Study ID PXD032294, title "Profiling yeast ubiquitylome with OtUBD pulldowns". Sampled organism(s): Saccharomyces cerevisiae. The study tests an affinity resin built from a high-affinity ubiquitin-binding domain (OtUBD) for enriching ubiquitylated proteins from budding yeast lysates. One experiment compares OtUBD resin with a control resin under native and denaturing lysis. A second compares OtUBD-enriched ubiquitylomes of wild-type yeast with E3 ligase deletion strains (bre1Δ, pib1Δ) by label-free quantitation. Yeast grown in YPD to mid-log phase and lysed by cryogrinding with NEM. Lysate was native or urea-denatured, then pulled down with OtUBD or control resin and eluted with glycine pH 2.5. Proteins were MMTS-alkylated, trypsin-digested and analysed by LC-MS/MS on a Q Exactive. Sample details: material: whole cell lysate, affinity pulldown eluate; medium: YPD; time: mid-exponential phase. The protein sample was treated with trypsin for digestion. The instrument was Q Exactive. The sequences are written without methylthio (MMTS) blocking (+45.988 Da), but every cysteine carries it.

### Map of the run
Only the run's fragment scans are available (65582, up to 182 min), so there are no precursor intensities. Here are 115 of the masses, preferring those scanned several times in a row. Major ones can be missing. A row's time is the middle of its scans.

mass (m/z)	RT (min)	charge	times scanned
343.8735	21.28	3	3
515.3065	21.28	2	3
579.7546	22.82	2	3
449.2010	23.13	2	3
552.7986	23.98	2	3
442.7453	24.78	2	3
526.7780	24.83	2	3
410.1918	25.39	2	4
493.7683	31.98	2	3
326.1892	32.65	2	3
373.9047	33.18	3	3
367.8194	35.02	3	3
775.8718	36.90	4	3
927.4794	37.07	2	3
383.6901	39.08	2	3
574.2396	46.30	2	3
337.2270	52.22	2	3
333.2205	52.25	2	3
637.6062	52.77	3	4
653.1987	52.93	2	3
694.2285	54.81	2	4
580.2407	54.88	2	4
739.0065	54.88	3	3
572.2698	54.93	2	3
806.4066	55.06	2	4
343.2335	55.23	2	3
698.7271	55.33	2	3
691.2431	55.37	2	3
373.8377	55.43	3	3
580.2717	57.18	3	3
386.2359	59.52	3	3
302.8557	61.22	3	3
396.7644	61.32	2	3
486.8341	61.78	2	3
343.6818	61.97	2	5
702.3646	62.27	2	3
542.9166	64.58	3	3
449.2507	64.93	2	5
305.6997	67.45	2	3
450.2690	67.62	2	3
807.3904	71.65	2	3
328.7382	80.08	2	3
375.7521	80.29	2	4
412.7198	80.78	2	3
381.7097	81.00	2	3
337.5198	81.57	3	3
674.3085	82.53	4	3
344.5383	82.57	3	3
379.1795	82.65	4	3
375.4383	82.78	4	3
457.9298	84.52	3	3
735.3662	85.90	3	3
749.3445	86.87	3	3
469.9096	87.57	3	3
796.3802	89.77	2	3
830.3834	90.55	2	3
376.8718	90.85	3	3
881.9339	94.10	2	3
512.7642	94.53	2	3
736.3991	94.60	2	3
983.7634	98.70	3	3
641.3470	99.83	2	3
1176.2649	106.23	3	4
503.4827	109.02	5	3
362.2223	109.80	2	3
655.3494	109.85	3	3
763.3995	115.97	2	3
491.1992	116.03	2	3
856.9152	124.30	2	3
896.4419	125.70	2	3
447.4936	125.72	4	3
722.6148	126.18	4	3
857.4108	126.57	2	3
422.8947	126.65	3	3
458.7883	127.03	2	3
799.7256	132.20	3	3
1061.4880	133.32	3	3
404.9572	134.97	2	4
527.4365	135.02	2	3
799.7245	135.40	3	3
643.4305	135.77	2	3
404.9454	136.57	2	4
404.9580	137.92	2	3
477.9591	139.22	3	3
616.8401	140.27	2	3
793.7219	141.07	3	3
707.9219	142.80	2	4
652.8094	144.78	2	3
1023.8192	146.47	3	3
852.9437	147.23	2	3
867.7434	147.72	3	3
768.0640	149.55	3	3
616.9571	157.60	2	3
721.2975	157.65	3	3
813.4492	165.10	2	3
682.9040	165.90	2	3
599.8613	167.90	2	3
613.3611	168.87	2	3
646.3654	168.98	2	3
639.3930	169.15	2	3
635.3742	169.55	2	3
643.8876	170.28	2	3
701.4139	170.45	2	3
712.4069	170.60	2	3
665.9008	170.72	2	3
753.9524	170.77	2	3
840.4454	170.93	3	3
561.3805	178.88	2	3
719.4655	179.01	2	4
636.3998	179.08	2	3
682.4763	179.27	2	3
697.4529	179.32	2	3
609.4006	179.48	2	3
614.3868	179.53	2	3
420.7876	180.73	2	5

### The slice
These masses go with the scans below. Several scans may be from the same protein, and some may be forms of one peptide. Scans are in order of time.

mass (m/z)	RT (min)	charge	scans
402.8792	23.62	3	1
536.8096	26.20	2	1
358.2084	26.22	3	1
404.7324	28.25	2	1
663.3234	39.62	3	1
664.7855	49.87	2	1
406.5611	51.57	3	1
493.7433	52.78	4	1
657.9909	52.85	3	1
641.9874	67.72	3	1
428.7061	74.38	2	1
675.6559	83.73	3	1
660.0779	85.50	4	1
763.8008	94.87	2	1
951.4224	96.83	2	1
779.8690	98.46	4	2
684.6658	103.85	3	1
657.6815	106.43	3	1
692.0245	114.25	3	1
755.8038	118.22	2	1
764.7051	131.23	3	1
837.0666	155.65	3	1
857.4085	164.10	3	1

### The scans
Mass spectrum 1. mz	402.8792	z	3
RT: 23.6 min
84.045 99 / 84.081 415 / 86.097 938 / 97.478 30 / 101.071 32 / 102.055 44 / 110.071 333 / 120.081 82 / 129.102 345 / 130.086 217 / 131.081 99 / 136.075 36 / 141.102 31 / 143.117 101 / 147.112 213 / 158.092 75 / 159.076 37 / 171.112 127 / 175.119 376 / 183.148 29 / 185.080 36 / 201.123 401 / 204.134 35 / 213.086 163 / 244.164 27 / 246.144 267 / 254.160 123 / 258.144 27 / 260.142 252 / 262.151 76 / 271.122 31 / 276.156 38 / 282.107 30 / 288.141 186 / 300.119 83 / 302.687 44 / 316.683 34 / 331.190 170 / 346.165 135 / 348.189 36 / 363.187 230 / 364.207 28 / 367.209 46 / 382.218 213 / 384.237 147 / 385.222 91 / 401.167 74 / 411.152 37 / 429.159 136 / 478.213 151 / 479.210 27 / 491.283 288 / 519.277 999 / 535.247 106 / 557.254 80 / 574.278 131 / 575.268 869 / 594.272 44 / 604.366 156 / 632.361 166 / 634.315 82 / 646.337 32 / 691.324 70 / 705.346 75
Ions assigned:
| m/z | ion |
|---|---|
| 84.045 | E-H2O immonium |
| 84.081 | K-NH3 immonium |
| 86.097 | L/I immonium |
| 101.071 | Q immonium |
| 102.055 | E immonium |
| 110.071 | H immonium |
| 129.102 | y1-H2O |
| 130.086 | y1-NH3 |
| 147.112 | y1 |
| 213.086 | PD internal |
| 254.160 | b2 |
| 258.144 | y2-H2O |
| 260.142 | b4++ |
| 276.156 | y2 |
| 282.107 | PDS-H2O internal |
| 300.119 | PDS internal |
| 316.683 | b5++ |
| 363.187 | y3 |
| 364.207 | b3-H2O |
| 382.218 | b3 |
| 429.159 | PDSE internal |
| 478.213 | y4 |
| 491.283 | a4 |
| 519.277 | b4 |
| 557.254 | y5-H2O |
| 575.268 | y5 |
| 604.366 | a5 |
| 632.361 | b5 |
ID: RPQHLPDSEK
Certainty: almost certain

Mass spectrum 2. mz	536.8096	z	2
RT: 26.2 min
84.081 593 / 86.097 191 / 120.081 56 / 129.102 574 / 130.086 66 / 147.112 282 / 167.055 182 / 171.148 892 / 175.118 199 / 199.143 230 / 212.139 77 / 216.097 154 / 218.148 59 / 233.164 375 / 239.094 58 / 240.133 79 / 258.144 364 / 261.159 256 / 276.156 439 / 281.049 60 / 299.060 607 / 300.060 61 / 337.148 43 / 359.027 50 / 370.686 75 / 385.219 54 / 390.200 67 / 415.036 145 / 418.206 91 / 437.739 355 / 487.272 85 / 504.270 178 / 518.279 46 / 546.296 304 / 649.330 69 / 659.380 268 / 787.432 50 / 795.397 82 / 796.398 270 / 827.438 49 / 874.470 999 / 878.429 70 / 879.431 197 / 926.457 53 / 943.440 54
Ions assigned:
| m/z | ion |
|---|---|
| 84.081 | K-NH3 immonium |
| 86.097 | L/I immonium |
| 171.148 | a2 |
| 175.118 | y1 |
| 199.143 | b2 |
| 385.219 | y6-H2O++ |
| 418.206 | y3 |
| 437.739 | y7++ |
| 487.272 | y8++ |
| 546.296 | y4 |
| 659.380 | y5 |
| 787.432 | y6 |
| 874.470 | y7 |
ID: VVSQIKNER
Certainty: almost certain

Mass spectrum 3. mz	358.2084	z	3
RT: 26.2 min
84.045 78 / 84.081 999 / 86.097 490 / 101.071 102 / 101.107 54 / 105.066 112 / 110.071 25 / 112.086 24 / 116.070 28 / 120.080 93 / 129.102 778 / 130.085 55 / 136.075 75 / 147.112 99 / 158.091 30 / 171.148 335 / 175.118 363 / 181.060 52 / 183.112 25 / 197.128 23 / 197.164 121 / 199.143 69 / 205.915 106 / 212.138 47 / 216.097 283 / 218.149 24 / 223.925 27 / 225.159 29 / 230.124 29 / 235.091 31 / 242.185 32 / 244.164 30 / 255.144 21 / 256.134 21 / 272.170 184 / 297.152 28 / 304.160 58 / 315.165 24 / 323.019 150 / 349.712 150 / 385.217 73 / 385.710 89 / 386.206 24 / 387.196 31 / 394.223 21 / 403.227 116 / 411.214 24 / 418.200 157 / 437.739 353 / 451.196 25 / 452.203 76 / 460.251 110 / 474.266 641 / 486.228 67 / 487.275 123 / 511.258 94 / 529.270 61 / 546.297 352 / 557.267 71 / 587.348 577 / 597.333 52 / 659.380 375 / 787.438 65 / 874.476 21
The same neutral mass as scan 2, in a different charge state and at about the same time. Recurring here: that scan's y1, y3, y4, y5, y6, y7, y7++ and y8++.
Ions assigned:
| m/z | ion |
|---|---|
| 84.045 | E-H2O immonium |
| 84.081 | K-NH3 immonium |
| 86.097 | L/I immonium |
| 101.071 | Q immonium |
| 101.107 | K immonium |
| 112.086 | R-NH3 immonium |
| 158.091 | y1-NH3 |
| 171.148 | a2 |
| 175.118 | y1 |
| 199.143 | b2 |
| 297.152 | VSQ-H2O internal |
| 304.160 | y2 |
| 315.165 | VSQ internal |
| 385.217 | y6-H2O++ |
| 385.710 | y6-NH3++ |
| 394.223 | y6++ |
| 418.200 | y3 |
| 437.739 | y7++ |
| 487.275 | y8++ |
| 529.270 | y4-NH3 |
| 546.297 | y4 |
| 659.380 | y5 |
| 787.438 | y6 |
| 874.476 | y7 |
ID: VVSQIKNER
Certainty: almost certain

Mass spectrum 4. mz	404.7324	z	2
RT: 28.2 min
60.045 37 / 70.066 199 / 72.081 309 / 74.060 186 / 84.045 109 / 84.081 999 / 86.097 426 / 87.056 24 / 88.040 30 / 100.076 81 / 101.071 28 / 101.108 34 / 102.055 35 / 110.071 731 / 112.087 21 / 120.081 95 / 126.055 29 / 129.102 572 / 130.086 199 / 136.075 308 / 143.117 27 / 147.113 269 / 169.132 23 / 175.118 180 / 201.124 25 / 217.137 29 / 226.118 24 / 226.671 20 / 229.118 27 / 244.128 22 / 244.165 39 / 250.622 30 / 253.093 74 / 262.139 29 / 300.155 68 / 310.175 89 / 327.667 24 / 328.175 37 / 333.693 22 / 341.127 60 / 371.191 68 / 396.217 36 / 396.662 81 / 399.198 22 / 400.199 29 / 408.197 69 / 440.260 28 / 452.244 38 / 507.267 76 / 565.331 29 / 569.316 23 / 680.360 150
Ions assigned:
| m/z | ion |
|---|---|
| 84.081 | K-NH3 immonium |
| 86.097 | L/I immonium |
| 88.040 | D immonium |
| 101.108 | a1 |
| 129.102 | y1-H2O |
| 130.086 | y1-NH3 |
| 136.075 | Y immonium |
| 147.113 | y1 |
| 226.118 | b2-H2O |
| 244.128 | b2 |
| 300.155 | DIA internal |
| 310.175 | y2 |
| 371.191 | DIAA internal |
| 396.217 | prec-NH3++ |
| 452.244 | y4 |
| 565.331 | y5 |
| 680.360 | y6 |
ID: KDIAAYK
Certainty: almost certain

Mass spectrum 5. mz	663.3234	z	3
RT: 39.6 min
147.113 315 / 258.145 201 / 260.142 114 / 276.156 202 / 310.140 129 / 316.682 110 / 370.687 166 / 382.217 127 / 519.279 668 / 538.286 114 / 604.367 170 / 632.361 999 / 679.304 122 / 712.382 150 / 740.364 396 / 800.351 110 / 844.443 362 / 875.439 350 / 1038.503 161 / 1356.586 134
Against scan 1, this peptide measures about 781.33 Da heavier. The peaks in common include scan 1's b3, b4, b4++, b5, b5++, y1 and y2. Shifted by that mass: scan 1's y5 to 1356.586 (y11 here).
Ions assigned:
| m/z | ion |
|---|---|
| 147.113 | y1 |
| 258.145 | y2-H2O |
| 260.142 | b4++ |
| 276.156 | y2 |
| 316.682 | b5++ |
| 382.217 | b3 |
| 519.279 | b4 |
| 538.286 | y4 |
| 604.367 | a5 |
| 632.361 | b5 |
| 712.382 | b6-NH3 |
| 800.351 | y6 |
| 844.443 | b7 |
| 1356.586 | y11 |
ID: RPQHLPDSEKM(ox)DYVEK
Certainty: almost certain

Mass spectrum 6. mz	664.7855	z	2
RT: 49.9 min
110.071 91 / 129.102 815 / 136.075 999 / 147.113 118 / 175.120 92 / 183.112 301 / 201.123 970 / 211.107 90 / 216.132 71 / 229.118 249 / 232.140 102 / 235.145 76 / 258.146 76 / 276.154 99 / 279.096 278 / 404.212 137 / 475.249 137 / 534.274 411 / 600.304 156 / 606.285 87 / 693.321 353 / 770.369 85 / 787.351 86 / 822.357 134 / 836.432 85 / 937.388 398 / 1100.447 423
Ions assigned:
| m/z | ion |
|---|---|
| 129.102 | y1-H2O |
| 136.075 | Y immonium |
| 147.113 | y1 |
| 201.123 | a2 |
| 211.107 | b2-H2O |
| 229.118 | b2 |
| 258.146 | y2-H2O |
| 276.154 | y2 |
| 279.096 | YD internal |
| 404.212 | y3 |
| 475.249 | y4 |
| 606.285 | y5 |
| 693.321 | y6 |
| 822.357 | y7 |
| 937.388 | y8 |
| 1100.447 | y9 |
ID: EVYDESMAQEK
Certainty: almost certain

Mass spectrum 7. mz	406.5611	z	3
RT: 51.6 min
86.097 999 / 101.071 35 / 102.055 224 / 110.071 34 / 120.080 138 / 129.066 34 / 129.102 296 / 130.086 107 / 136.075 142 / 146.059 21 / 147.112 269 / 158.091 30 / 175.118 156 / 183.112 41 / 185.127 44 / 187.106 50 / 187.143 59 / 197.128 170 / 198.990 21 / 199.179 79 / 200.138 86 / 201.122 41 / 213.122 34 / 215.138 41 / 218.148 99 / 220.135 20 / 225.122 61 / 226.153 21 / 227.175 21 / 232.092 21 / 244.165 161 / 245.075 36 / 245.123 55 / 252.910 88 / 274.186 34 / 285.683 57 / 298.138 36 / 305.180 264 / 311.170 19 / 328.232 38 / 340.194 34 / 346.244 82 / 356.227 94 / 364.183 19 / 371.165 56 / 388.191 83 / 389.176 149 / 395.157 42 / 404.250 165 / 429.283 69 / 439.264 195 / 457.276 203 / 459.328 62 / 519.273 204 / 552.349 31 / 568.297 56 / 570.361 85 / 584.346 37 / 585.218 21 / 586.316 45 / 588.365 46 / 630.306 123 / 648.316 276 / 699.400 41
Ions assigned:
| m/z | ion |
|---|---|
| 86.097 | L/I immonium |
| 101.071 | AG-CO internal |
| 102.055 | E immonium |
| 120.080 | b3-H2O++ |
| 129.066 | AG internal |
| 129.102 | y1-H2O |
| 130.086 | y1-NH3 |
| 147.112 | y1 |
| 183.112 | b2-NH3 |
| 187.106 | VS internal |
| 187.143 | TI-CO internal |
| 197.128 | TI-H2O internal |
| 200.138 | b2 |
| 201.122 | y2-NH3 |
| 215.138 | TI internal |
| 218.148 | y2 |
| 220.135 | b5-H2O++ |
| 245.075 | ED internal |
| 285.683 | b6++ |
| 305.180 | y3 |
| 328.232 | a4 |
| 356.227 | b4 |
| 404.250 | y4 |
| 429.283 | a5 |
| 439.264 | b5-H2O |
| 457.276 | b5 |
| 519.273 | y5 |
| 552.349 | b6-H2O |
| 570.361 | b6 |
| 630.306 | y6-H2O |
| 648.316 | y6 |
| 699.400 | b7 |
ID: KAGVTIEDVSAK
Certainty: almost certain

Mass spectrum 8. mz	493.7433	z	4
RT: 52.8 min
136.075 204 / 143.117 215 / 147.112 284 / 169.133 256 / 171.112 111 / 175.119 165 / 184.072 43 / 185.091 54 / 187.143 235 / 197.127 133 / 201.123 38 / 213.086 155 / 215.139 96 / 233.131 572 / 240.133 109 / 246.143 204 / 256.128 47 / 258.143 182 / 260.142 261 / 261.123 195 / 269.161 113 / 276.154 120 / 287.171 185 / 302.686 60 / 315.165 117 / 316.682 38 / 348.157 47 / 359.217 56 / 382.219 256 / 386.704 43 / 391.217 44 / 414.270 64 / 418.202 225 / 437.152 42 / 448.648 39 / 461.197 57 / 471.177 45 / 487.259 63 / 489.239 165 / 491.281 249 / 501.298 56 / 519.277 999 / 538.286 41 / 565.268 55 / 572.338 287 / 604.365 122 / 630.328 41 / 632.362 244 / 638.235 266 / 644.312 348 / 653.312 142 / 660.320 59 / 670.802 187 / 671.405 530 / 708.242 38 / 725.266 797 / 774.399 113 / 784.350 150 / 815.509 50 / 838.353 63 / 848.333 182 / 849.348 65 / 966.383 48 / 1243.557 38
Compared with scan 5, this peptide measures about 16.00 Da lighter. Recurring here: that scan's b3, b4, b4++, b5, b5++, y1, y2 and y4. Moved by the same mass: that scan's y6 to 784.350.
Ions assigned:
| m/z | ion |
|---|---|
| 136.075 | Y immonium |
| 147.112 | y1 |
| 258.143 | y2-H2O |
| 260.142 | b4++ |
| 276.154 | y2 |
| 316.682 | b5++ |
| 382.219 | b3 |
| 489.239 | prec-H2O++++ |
| 491.281 | a4 |
| 519.277 | b4 |
| 538.286 | y4 |
| 604.365 | a5 |
| 632.362 | b5 |
| 653.312 | y5 |
| 660.320 | b11++ |
| 670.802 | y11++ |
| 784.350 | y6 |
| 1243.557 | y10 |
ID: RPQHLPDSEKMDYVEK
Certainty: almost certain

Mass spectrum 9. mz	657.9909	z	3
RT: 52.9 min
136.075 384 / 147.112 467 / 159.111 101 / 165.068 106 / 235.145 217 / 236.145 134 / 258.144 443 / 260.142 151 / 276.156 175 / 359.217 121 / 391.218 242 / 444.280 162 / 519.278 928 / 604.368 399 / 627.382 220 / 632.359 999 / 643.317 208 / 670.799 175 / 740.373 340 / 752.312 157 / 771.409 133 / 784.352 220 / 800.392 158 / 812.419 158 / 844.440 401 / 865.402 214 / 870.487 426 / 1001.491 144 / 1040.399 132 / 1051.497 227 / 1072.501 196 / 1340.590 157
The same neutral mass as scan 8, in a different charge state and at about the same time. Shared peaks include that scan's b4, b4++, b5, y1, y2, y6 and y11++.
Ions assigned:
| m/z | ion |
|---|---|
| 136.075 | Y immonium |
| 147.112 | y1 |
| 258.144 | y2-H2O |
| 260.142 | b4++ |
| 276.156 | y2 |
| 519.278 | b4 |
| 604.368 | a5 |
| 632.359 | b5 |
| 670.799 | y11++ |
| 784.352 | y6 |
| 844.440 | b7 |
| 1340.590 | y11 |
ID: RPQHLPDSEKMDYVEK
Certainty: highly likely

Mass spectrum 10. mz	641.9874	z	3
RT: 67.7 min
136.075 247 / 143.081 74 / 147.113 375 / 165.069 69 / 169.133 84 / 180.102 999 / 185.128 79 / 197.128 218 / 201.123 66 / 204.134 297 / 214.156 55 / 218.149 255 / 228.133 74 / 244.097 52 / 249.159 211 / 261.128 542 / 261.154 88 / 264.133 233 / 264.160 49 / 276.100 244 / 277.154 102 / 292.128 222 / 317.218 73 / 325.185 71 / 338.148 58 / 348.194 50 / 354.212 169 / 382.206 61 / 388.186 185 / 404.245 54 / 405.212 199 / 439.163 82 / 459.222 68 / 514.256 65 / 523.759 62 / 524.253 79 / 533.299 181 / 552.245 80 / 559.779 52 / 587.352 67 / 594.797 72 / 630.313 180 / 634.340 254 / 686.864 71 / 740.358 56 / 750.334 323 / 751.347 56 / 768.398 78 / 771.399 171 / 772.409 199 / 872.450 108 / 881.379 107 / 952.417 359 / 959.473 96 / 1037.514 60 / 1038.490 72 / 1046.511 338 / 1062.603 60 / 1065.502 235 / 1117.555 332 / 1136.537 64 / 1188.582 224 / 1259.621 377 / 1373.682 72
Ions assigned:
| m/z | ion |
|---|---|
| 136.075 | Y immonium |
| 143.081 | AA internal |
| 147.113 | y1 |
| 185.128 | IA internal |
| 197.128 | b2-CH4SO |
| 201.123 | SI internal |
| 204.134 | y2 |
| 249.159 | YI-CO internal |
| 261.128 | b2 |
| 264.133 | QY-CO internal |
| 276.100 | M(ox)Q internal |
| 277.154 | YI internal |
| 292.128 | QY internal |
| 317.218 | y3 |
| 325.185 | b3-CH4SO |
| 348.194 | YIA internal |
| 404.245 | y4 |
| 405.212 | QYI internal |
| 439.163 | M(ox)QY internal |
| 523.759 | y10++ |
| 524.253 | a4 |
| 533.299 | y5 |
| 552.245 | b4 |
| 594.797 | y12++ |
| 630.313 | y13++ |
| 634.340 | y6 |
| 686.864 | y14++ |
| 768.398 | y15++ |
| 771.399 | y7 |
| 872.450 | y8 |
| 959.473 | y9 |
| 1046.511 | y10 |
| 1117.555 | y11 |
| 1136.537 | b11-NH3 |
| 1188.582 | y12 |
| 1259.621 | y13 |
ID: IM(ox)QYIAAASSTHTESIGK
Certainty: almost certain

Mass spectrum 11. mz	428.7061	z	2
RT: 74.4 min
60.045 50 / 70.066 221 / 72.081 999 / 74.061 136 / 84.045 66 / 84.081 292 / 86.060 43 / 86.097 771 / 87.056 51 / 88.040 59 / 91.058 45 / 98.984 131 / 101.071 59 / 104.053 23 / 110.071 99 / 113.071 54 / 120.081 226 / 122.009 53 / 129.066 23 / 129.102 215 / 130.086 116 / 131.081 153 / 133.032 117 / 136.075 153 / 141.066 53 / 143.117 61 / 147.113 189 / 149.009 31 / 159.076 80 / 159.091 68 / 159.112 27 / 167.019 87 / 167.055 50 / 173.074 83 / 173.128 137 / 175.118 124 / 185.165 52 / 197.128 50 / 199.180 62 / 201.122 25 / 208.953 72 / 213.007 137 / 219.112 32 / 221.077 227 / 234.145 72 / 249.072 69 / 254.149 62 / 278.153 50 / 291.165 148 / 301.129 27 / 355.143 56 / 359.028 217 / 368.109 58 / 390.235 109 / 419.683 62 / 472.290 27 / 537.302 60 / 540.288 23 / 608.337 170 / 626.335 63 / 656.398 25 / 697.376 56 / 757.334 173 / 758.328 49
Ions assigned:
| m/z | ion |
|---|---|
| 60.045 | S immonium |
| 72.081 | V immonium |
| 84.081 | K-NH3 immonium |
| 120.081 | F immonium |
| 129.102 | y1-H2O |
| 130.086 | y1-NH3 |
| 147.113 | y1 |
| 221.077 | a2 |
| 234.145 | y2 |
| 249.072 | b2 |
| 291.165 | y3 |
| 368.109 | CAF internal |
| 390.235 | y4 |
| 537.302 | y5 |
| 608.337 | y6 |
| 757.334 | y7 |
ID: VCAFVGSK
Certainty: almost certain

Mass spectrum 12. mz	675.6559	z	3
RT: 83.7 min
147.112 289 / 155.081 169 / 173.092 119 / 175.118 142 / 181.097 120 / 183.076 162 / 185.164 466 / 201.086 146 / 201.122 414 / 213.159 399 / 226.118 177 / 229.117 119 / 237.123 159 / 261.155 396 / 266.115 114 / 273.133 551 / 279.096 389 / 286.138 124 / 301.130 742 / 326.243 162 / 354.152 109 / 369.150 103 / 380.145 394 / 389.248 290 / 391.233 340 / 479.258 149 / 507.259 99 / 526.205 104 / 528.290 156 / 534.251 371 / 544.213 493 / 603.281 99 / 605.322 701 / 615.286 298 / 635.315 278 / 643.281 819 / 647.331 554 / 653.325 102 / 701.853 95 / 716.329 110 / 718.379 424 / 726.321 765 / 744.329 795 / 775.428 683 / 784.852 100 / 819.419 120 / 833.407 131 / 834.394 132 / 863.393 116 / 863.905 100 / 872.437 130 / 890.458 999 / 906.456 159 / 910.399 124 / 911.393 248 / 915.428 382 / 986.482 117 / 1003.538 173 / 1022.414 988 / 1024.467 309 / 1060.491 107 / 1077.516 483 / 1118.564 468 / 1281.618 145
Ions assigned:
| m/z | ion |
|---|---|
| 147.112 | y1 |
| 201.122 | VT internal |
| 229.117 | DI internal |
| 261.155 | y2 |
| 273.133 | a2 |
| 279.096 | YD internal |
| 286.138 | IDG internal |
| 301.130 | b2 |
| 354.152 | b3-H2O |
| 380.145 | TYD internal |
| 389.248 | y3 |
| 526.205 | b5-H2O |
| 544.213 | b5 |
| 605.322 | y5 |
| 615.286 | a6 |
| 643.281 | b6 |
| 716.329 | a7 |
| 726.321 | b7-H2O |
| 744.329 | b7 |
| 775.428 | y7 |
| 872.437 | y8-H2O |
| 890.458 | y8 |
| 1003.538 | y9 |
| 1022.414 | b9 |
| 1118.564 | y10 |
| 1281.618 | y11 |
ID: HYAGDVTYDIDGITDKNK
Certainty: almost certain

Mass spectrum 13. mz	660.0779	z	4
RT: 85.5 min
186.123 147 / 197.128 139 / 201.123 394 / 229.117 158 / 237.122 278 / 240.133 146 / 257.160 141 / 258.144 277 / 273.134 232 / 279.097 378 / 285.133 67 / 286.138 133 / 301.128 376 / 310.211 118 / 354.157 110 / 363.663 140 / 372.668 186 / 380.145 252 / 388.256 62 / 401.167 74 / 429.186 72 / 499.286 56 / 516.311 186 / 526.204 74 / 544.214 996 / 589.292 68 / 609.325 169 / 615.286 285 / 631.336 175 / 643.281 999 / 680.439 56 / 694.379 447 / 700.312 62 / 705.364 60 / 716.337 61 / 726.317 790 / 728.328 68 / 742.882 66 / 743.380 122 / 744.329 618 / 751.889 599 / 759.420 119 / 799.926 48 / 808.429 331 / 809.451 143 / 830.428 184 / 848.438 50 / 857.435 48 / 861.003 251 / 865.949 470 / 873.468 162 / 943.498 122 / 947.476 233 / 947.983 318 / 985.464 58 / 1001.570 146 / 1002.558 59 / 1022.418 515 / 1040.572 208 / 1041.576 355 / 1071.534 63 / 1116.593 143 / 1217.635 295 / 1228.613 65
Compared with scan 12, the neutral mass is about 612.34 Da heavier. The peaks in common include scan 12's b2, b5, b6, b7 and b9. Shifted by that mass: that scan's y3 to 1001.570 (y8 here), y5 to 1217.635 (y10 here).
Ions assigned:
| m/z | ion |
|---|---|
| 201.123 | VT internal |
| 229.117 | DI internal |
| 257.160 | y2-H2O |
| 258.144 | y2-NH3 |
| 273.134 | a2 |
| 279.097 | YD internal |
| 286.138 | IDG internal |
| 301.128 | b2 |
| 354.157 | b3-H2O |
| 363.663 | b7-H2O++ |
| 372.668 | b7++ |
| 380.145 | TYD internal |
| 388.256 | y3 |
| 401.167 | DIDG internal |
| 429.186 | b4 |
| 499.286 | y4-NH3 |
| 516.311 | y4 |
| 526.204 | b5-H2O |
| 544.214 | b5 |
| 609.325 | y10++ |
| 615.286 | a6 |
| 631.336 | y5 |
| 643.281 | b6 |
| 694.379 | y12++ |
| 716.337 | a7 |
| 726.317 | b7-H2O |
| 742.882 | y13-H2O++ |
| 743.380 | y13-NH3++ |
| 744.329 | b7 |
| 751.889 | y13++ |
| 799.926 | y14-NH3++ |
| 808.429 | y14++ |
| 857.435 | y15-NH3++ |
| 865.949 | y15++ |
| 873.468 | y7 |
| 947.476 | y16++ |
| 947.983 | y16++ iso1 |
| 1001.570 | y8 |
| 1022.418 | b9 |
| 1116.593 | y9 |
| 1217.635 | y10 |
ID: HYAGDVTYDIDGITDKNKDQLQK
Certainty: almost certain

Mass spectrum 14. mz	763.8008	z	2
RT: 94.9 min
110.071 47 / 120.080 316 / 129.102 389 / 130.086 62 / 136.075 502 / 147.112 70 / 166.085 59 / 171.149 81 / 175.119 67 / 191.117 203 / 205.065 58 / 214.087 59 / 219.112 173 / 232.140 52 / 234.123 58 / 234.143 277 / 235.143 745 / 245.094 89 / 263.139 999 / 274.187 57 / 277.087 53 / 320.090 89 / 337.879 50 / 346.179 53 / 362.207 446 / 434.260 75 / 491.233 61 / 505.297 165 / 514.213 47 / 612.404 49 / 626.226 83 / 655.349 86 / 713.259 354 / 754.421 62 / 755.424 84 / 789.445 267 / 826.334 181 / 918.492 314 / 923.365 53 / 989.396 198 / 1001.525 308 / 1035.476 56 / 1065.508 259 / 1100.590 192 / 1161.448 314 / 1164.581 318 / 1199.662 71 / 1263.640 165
Ions assigned:
| m/z | ion |
|---|---|
| 120.080 | F immonium |
| 129.102 | y1-H2O |
| 130.086 | y1-NH3 |
| 136.075 | Y immonium |
| 147.112 | y1 |
| 191.117 | a2 |
| 219.112 | b2 |
| 234.143 | y2 |
| 320.090 | M(ox)GD internal |
| 626.226 | y5 |
| 713.259 | y6 |
| 826.334 | y7 |
| 989.396 | y8 |
| 1161.448 | y10 |
ID: AFM(ox)GDYLSCNESK
Certainty: almost certain
Apparently also in the isolation window: VYVVM(ox)EGNIASLSK, charge 2, m/z 763.40; its peaks: b2 263.139, b3 362.207, y4 434.260, y5 505.297, y8 789.445, y11 1164.581

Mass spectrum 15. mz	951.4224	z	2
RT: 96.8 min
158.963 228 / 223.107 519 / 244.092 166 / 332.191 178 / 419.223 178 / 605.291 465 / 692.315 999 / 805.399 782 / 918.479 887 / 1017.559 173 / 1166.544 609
Ions assigned:
| m/z | ion |
|---|---|
| 223.107 | a2 |
| 244.092 | NE internal |
| 332.191 | y4 |
| 419.223 | y5 |
| 605.291 | y7 |
| 692.315 | y8 |
| 805.399 | y9 |
| 918.479 | y10 |
| 1017.559 | y11 |
| 1166.544 | y12 |
ID: SYNENQCVIISGESGAGK
Certainty: highly likely

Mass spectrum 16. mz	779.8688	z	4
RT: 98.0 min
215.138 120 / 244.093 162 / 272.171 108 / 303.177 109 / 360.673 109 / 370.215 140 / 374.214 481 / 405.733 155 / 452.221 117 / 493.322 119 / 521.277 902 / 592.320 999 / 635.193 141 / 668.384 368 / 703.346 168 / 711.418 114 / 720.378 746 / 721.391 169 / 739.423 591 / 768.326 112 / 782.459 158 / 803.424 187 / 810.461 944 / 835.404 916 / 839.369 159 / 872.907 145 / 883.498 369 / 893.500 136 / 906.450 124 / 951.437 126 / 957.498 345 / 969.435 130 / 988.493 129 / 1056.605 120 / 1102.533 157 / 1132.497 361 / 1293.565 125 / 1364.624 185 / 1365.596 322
Ions assigned:
| m/z | ion |
|---|---|
| 244.093 | DQ internal |
| 303.177 | y2 |
| 370.215 | b7++ |
| 374.214 | y3 |
| 405.733 | b8++ |
| 521.277 | y4 |
| 592.320 | y5 |
| 668.384 | b6 |
| 703.346 | y6-NH3 |
| 720.378 | y6 |
| 739.423 | b7 |
| 810.461 | b8 |
| 835.404 | y7 |
| 872.907 | y17++ |
| 893.500 | b9-CH4SO |
| 906.450 | y8 |
| 957.498 | b9 |
| 1293.565 | y12 |
| 1364.624 | y13 |
ID: RPPGIFAAM(ox)NDSVATAHADSNAADQAFAQR
Certainty: highly likely

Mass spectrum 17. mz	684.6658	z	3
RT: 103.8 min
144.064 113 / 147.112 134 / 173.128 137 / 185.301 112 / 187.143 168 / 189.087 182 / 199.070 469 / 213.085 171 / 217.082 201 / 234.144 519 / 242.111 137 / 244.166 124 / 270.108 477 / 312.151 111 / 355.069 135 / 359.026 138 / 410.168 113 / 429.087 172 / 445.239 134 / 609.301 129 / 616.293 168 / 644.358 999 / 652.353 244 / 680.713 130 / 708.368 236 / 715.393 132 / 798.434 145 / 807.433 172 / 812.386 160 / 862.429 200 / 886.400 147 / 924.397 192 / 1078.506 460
Ions assigned:
| m/z | ion |
|---|---|
| 147.112 | y1 |
| 189.087 | a2 |
| 199.070 | b2-H2O |
| 213.085 | PD internal |
| 217.082 | b2 |
| 234.144 | y2 |
| 270.108 | b3-H2O |
| 616.293 | b6 |
| 644.358 | y6 |
| 715.393 | y7 |
| 798.434 | y8-CH4SO |
| 862.429 | y8 |
| 1078.506 | y10 |
ID: DTASQISATVSEM(ox)APDVVSK
Certainty: highly likely

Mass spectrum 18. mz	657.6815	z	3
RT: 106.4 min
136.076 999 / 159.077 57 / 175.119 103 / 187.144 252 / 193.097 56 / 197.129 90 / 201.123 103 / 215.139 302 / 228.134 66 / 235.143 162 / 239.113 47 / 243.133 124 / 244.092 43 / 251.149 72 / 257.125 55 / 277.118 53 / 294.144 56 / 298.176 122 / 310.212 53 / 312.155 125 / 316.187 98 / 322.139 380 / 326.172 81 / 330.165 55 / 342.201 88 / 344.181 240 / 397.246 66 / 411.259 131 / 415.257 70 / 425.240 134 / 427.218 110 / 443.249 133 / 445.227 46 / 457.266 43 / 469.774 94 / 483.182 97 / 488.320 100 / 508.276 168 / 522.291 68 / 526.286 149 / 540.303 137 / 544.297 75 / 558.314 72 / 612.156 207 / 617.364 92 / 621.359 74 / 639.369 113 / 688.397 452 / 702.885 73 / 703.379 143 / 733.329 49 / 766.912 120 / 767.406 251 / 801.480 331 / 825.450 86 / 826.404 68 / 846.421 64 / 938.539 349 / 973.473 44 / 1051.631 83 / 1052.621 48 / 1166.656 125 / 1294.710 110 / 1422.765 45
Ions assigned:
| m/z | ion |
|---|---|
| 136.076 | Y immonium |
| 159.077 | b2 |
| 175.119 | y1 |
| 187.144 | LT-CO internal |
| 197.129 | LT-H2O internal |
| 201.123 | TV internal |
| 215.139 | LT internal |
| 228.134 | VQ internal |
| 243.133 | EL internal |
| 244.092 | QD internal |
| 251.149 | IH internal |
| 257.125 | QQ internal |
| 294.144 | a3 |
| 322.139 | b3 |
| 326.172 | ELT-H2O internal |
| 344.181 | ELT internal |
| 443.249 | ELTV internal |
| 469.774 | y8++ |
| 488.320 | y4 |
| 617.364 | y5 |
| 688.397 | y6 |
| 702.885 | y12-H2O++ |
| 703.379 | y12-NH3++ |
| 766.912 | y13-H2O++ |
| 767.406 | y13-NH3++ |
| 801.480 | y7 |
| 825.450 | y14++ |
| 938.539 | y8 |
| 1051.631 | y9 |
| 1166.656 | y10 |
| 1294.710 | y11 |
| 1422.765 | y12 |
ID: TGYVQQQDIHIAELTVR
Certainty: almost certain

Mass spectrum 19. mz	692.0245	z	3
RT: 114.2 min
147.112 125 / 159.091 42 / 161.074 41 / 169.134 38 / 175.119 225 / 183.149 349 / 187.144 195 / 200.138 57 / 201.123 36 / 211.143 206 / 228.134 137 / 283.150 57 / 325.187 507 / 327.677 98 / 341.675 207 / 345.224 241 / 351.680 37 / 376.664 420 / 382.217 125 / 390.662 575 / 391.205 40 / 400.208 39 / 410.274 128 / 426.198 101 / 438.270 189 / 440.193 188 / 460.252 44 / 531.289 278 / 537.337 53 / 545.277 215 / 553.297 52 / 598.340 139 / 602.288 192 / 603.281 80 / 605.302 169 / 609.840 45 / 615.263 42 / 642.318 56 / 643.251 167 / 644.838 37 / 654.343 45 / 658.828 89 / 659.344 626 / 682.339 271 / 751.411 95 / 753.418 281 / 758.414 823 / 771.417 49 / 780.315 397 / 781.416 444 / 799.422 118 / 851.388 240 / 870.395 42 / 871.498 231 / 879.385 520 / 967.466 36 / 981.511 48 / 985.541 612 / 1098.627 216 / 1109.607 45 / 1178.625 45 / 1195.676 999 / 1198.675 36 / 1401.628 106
Ions assigned:
| m/z | ion |
|---|---|
| 175.119 | y1 |
| 183.149 | PL-CO internal |
| 200.138 | LN-CO internal |
| 211.143 | PL internal |
| 228.134 | LN internal |
| 283.150 | b3-H3PO4 |
| 325.187 | PLN internal |
| 341.675 | b6-H3PO4++ |
| 345.224 | y3 |
| 382.217 | b4-H3PO4 |
| 390.662 | b6++ |
| 391.205 | b7-H3PO4++ |
| 438.270 | PLNI internal |
| 440.193 | b7++ |
| 460.252 | y4 |
| 531.289 | y5 |
| 537.337 | PLNIV internal |
| 545.277 | b5-H3PO4 |
| 553.297 | b10-H3PO4++ |
| 598.340 | y11++ |
| 602.288 | b10++ |
| 609.840 | b11-H3PO4++ |
| 615.263 | a5 |
| 642.318 | y6-NH3 |
| 643.251 | b5 |
| 658.828 | b11++ |
| 659.344 | y6 |
| 682.339 | b6-H3PO4 |
| 758.414 | y7 |
| 780.315 | b6 |
| 781.416 | b7-H3PO4 |
| 851.388 | a7 |
| 871.498 | y8 |
| 879.385 | b7 |
| 985.541 | y9 |
| 1098.627 | y10 |
| 1195.676 | y11 |
ID: RGS(ph)VYHVPLNIVQADAVR
Certainty: almost certain

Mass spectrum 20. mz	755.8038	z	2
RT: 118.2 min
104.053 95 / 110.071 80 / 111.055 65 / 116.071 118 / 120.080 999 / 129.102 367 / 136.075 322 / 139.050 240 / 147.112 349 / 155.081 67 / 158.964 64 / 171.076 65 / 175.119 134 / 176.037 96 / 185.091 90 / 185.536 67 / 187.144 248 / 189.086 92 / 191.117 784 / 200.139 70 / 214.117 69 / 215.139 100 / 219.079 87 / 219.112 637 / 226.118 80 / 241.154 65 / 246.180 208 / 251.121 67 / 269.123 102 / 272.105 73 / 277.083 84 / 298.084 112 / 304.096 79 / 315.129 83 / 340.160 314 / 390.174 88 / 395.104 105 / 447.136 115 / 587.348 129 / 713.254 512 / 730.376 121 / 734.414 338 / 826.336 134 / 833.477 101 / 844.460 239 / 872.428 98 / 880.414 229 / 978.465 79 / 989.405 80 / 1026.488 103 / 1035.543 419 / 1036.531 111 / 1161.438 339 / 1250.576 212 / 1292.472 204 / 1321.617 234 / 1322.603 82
Against scan 14, this peptide measures about 15.99 Da lighter. The peaks in common include scan 14's b2, y1, y6, y7, y8 and y10.
Ions assigned:
| m/z | ion |
|---|---|
| 104.053 | M immonium |
| 120.080 | F immonium |
| 129.102 | y1-H2O |
| 136.075 | Y immonium |
| 147.112 | y1 |
| 191.117 | a2 |
| 219.112 | b2 |
| 304.096 | MGD internal |
| 713.254 | y6 |
| 826.336 | y7 |
| 989.405 | y8 |
| 1161.438 | y10 |
| 1292.472 | y11 |
ID: AFMGDYLSCNESK
Certainty: almost certain

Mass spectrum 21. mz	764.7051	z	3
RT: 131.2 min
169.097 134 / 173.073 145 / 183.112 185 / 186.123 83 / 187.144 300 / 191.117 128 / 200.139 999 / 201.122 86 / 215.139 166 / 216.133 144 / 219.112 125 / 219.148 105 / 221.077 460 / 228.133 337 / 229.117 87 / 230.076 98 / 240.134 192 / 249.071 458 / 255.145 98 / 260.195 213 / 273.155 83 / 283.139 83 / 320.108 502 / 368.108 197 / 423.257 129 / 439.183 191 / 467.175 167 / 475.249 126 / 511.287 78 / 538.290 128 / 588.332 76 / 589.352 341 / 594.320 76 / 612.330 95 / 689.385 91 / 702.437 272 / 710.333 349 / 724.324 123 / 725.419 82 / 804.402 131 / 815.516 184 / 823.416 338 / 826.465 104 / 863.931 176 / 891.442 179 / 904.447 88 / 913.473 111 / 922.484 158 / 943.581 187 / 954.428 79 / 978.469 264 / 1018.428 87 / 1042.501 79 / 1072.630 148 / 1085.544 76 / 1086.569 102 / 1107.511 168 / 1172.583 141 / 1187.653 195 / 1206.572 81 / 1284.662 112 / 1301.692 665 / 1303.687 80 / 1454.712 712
Ions assigned:
| m/z | ion |
|---|---|
| 221.077 | a2 |
| 249.071 | b2 |
| 255.145 | GSK-H2O internal |
| 260.195 | y2 |
| 273.155 | GSK internal |
| 283.139 | PGQ internal |
| 320.108 | b3 |
| 368.108 | CAF internal |
| 423.257 | y3 |
| 439.183 | a4 |
| 467.175 | b4 |
| 538.290 | y4 |
| 710.333 | y6 |
| 823.416 | y7 |
| 863.931 | y16++ |
| 913.473 | y17++ |
| 922.484 | y8 |
| 1085.544 | y9 |
| 1172.583 | y10 |
| 1454.712 | y13 |
ID: VCAFVGSKPGQSYVLGDDYLK
Certainty: almost certain

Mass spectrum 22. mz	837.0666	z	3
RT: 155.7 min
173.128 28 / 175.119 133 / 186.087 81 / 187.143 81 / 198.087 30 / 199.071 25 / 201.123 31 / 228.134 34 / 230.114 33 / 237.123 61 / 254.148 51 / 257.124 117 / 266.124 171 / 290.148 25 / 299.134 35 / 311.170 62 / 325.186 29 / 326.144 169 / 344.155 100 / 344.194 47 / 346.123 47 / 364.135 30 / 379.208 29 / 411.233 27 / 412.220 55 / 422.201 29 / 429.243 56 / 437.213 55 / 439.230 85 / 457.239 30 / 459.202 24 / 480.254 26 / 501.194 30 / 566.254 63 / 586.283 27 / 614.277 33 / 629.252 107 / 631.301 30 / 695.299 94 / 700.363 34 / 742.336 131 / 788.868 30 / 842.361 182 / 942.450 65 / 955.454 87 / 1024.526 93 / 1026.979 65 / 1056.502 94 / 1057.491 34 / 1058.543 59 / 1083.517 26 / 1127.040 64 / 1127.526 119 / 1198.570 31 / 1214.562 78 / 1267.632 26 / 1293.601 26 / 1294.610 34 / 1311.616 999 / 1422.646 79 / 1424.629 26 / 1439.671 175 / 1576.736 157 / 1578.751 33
Ions assigned:
| m/z | ion |
|---|---|
| 173.128 | SI-CO internal |
| 175.119 | y1 |
| 186.087 | GQ internal |
| 201.123 | SI internal |
| 257.124 | b3 |
| 266.124 | HQ internal |
| 290.148 | y2 |
| 326.144 | b4-H2O |
| 344.155 | b4 |
| 346.123 | LCT-H2O internal |
| 364.135 | LCT internal |
| 379.208 | IHQ internal |
| 429.243 | a5 |
| 437.213 | y3 |
| 439.230 | b5-H2O |
| 457.239 | b5 |
| 480.254 | TIHQ internal |
| 501.194 | CTIH internal |
| 566.254 | y4 |
| 695.299 | y5 |
| 788.868 | y13++ |
| 842.361 | y6 |
| 955.454 | y7 |
| 1026.979 | y17++ |
| 1056.502 | y8 |
| 1083.517 | y18++ |
| 1127.040 | y19++ |
| 1127.526 | y9 |
| 1198.570 | b11 |
| 1214.562 | y10 |
| 1293.601 | y11-H2O |
| 1294.610 | y11-NH3 |
| 1311.616 | y11 |
| 1422.646 | y12-NH3 |
| 1439.671 | y12 |
| 1576.736 | y13 |
ID: AGQSILCTIHQPSATLFEEFDR
Certainty: almost certain

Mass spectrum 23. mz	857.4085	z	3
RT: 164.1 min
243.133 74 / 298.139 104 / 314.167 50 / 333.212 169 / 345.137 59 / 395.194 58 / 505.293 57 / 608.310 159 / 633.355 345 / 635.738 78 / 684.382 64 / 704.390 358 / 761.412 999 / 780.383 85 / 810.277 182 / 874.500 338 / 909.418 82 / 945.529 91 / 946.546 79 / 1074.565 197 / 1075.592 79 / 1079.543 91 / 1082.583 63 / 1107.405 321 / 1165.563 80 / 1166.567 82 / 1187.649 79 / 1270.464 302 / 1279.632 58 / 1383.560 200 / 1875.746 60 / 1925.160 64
Ions assigned:
| m/z | ion |
|---|---|
| 243.133 | LE internal |
| 298.139 | PAE internal |
| 314.167 | LEA internal |
| 333.212 | y3 |
| 505.293 | y5 |
| 633.355 | y7 |
| 635.738 | b11++ |
| 704.390 | y8 |
| 761.412 | y9 |
| 810.277 | b7 |
| 874.500 | y10 |
| 945.529 | y11 |
| 1074.565 | y12 |
| 1107.405 | b10 |
| 1187.649 | y13 |
| 1270.464 | b11 |
| 1383.560 | b12 |
ID: KCDSSENPAEYILEAIGAGATASVK
Certainty: almost certain

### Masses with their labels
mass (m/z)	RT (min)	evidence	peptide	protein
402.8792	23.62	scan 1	RPQHLPDSEK	SNQ2
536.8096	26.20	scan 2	VVSQIKNER	MYO5 (or a close relative)
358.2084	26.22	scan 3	VVSQIKNER	MYO5 (or a close relative)
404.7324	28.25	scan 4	KDIAAYK	SNQ2
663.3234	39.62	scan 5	RPQHLPDSEKM(ox)DYVEK	SNQ2
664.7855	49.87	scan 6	EVYDESMAQEK	SNQ2
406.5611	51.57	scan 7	KAGVTIEDVSAK	SNQ2
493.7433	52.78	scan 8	RPQHLPDSEKMDYVEK	SNQ2
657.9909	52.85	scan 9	RPQHLPDSEKMDYVEK	SNQ2
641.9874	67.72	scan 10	IM(ox)QYIAAASSTHTESIGK	MYO5
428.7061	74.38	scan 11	VCAFVGSK	SNQ2
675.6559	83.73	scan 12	HYAGDVTYDIDGITDKNK	MYO5
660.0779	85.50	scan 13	HYAGDVTYDIDGITDKNKDQLQK	MYO5
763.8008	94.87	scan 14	AFM(ox)GDYLSCNESK	MYO5 (or a close relative)
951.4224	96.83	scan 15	SYNENQCVIISGESGAGK	MYO5 (or a close relative)
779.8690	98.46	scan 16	RPPGIFAAM(ox)NDSVATAHADSNAADQAFAQR	MYO5
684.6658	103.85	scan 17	DTASQISATVSEM(ox)APDVVSK	SNQ2
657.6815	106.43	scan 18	TGYVQQQDIHIAELTVR	SNQ2
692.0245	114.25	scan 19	RGS(ph)VYHVPLNIVQADAVR	MYO5
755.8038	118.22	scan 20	AFMGDYLSCNESK	MYO5 (or a close relative)
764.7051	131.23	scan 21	VCAFVGSKPGQSYVLGDDYLK	SNQ2
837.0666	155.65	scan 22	AGQSILCTIHQPSATLFEEFDR	SNQ2
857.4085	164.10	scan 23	KCDSSENPAEYILEAIGAGATASVK	SNQ2

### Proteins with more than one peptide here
- Scans 1, 4, 5, 6, 7, 8, 9, 11, 17, 18, 21, 22 and 23: 11 peptides of Protein SNQ2 (SNQ2, P32568). These scans cover residues 58-77, 127-138, 460-466, 476-486, 737-757, 929-945, 956-971, 1042-1063 and 1097-1121 of its 1501 residues.
- Scans 2, 3, 10, 12, 13, 14, 15, 16, 19 and 20: 8 peptides of Myosin-5 (MYO5, Q04439). These scans cover residues 118-135, 142-159, 217-225, 355-372, 475-504, 525-547 and 783-795 of its 1219 residues. 3 of the peptides could also come from a close relative.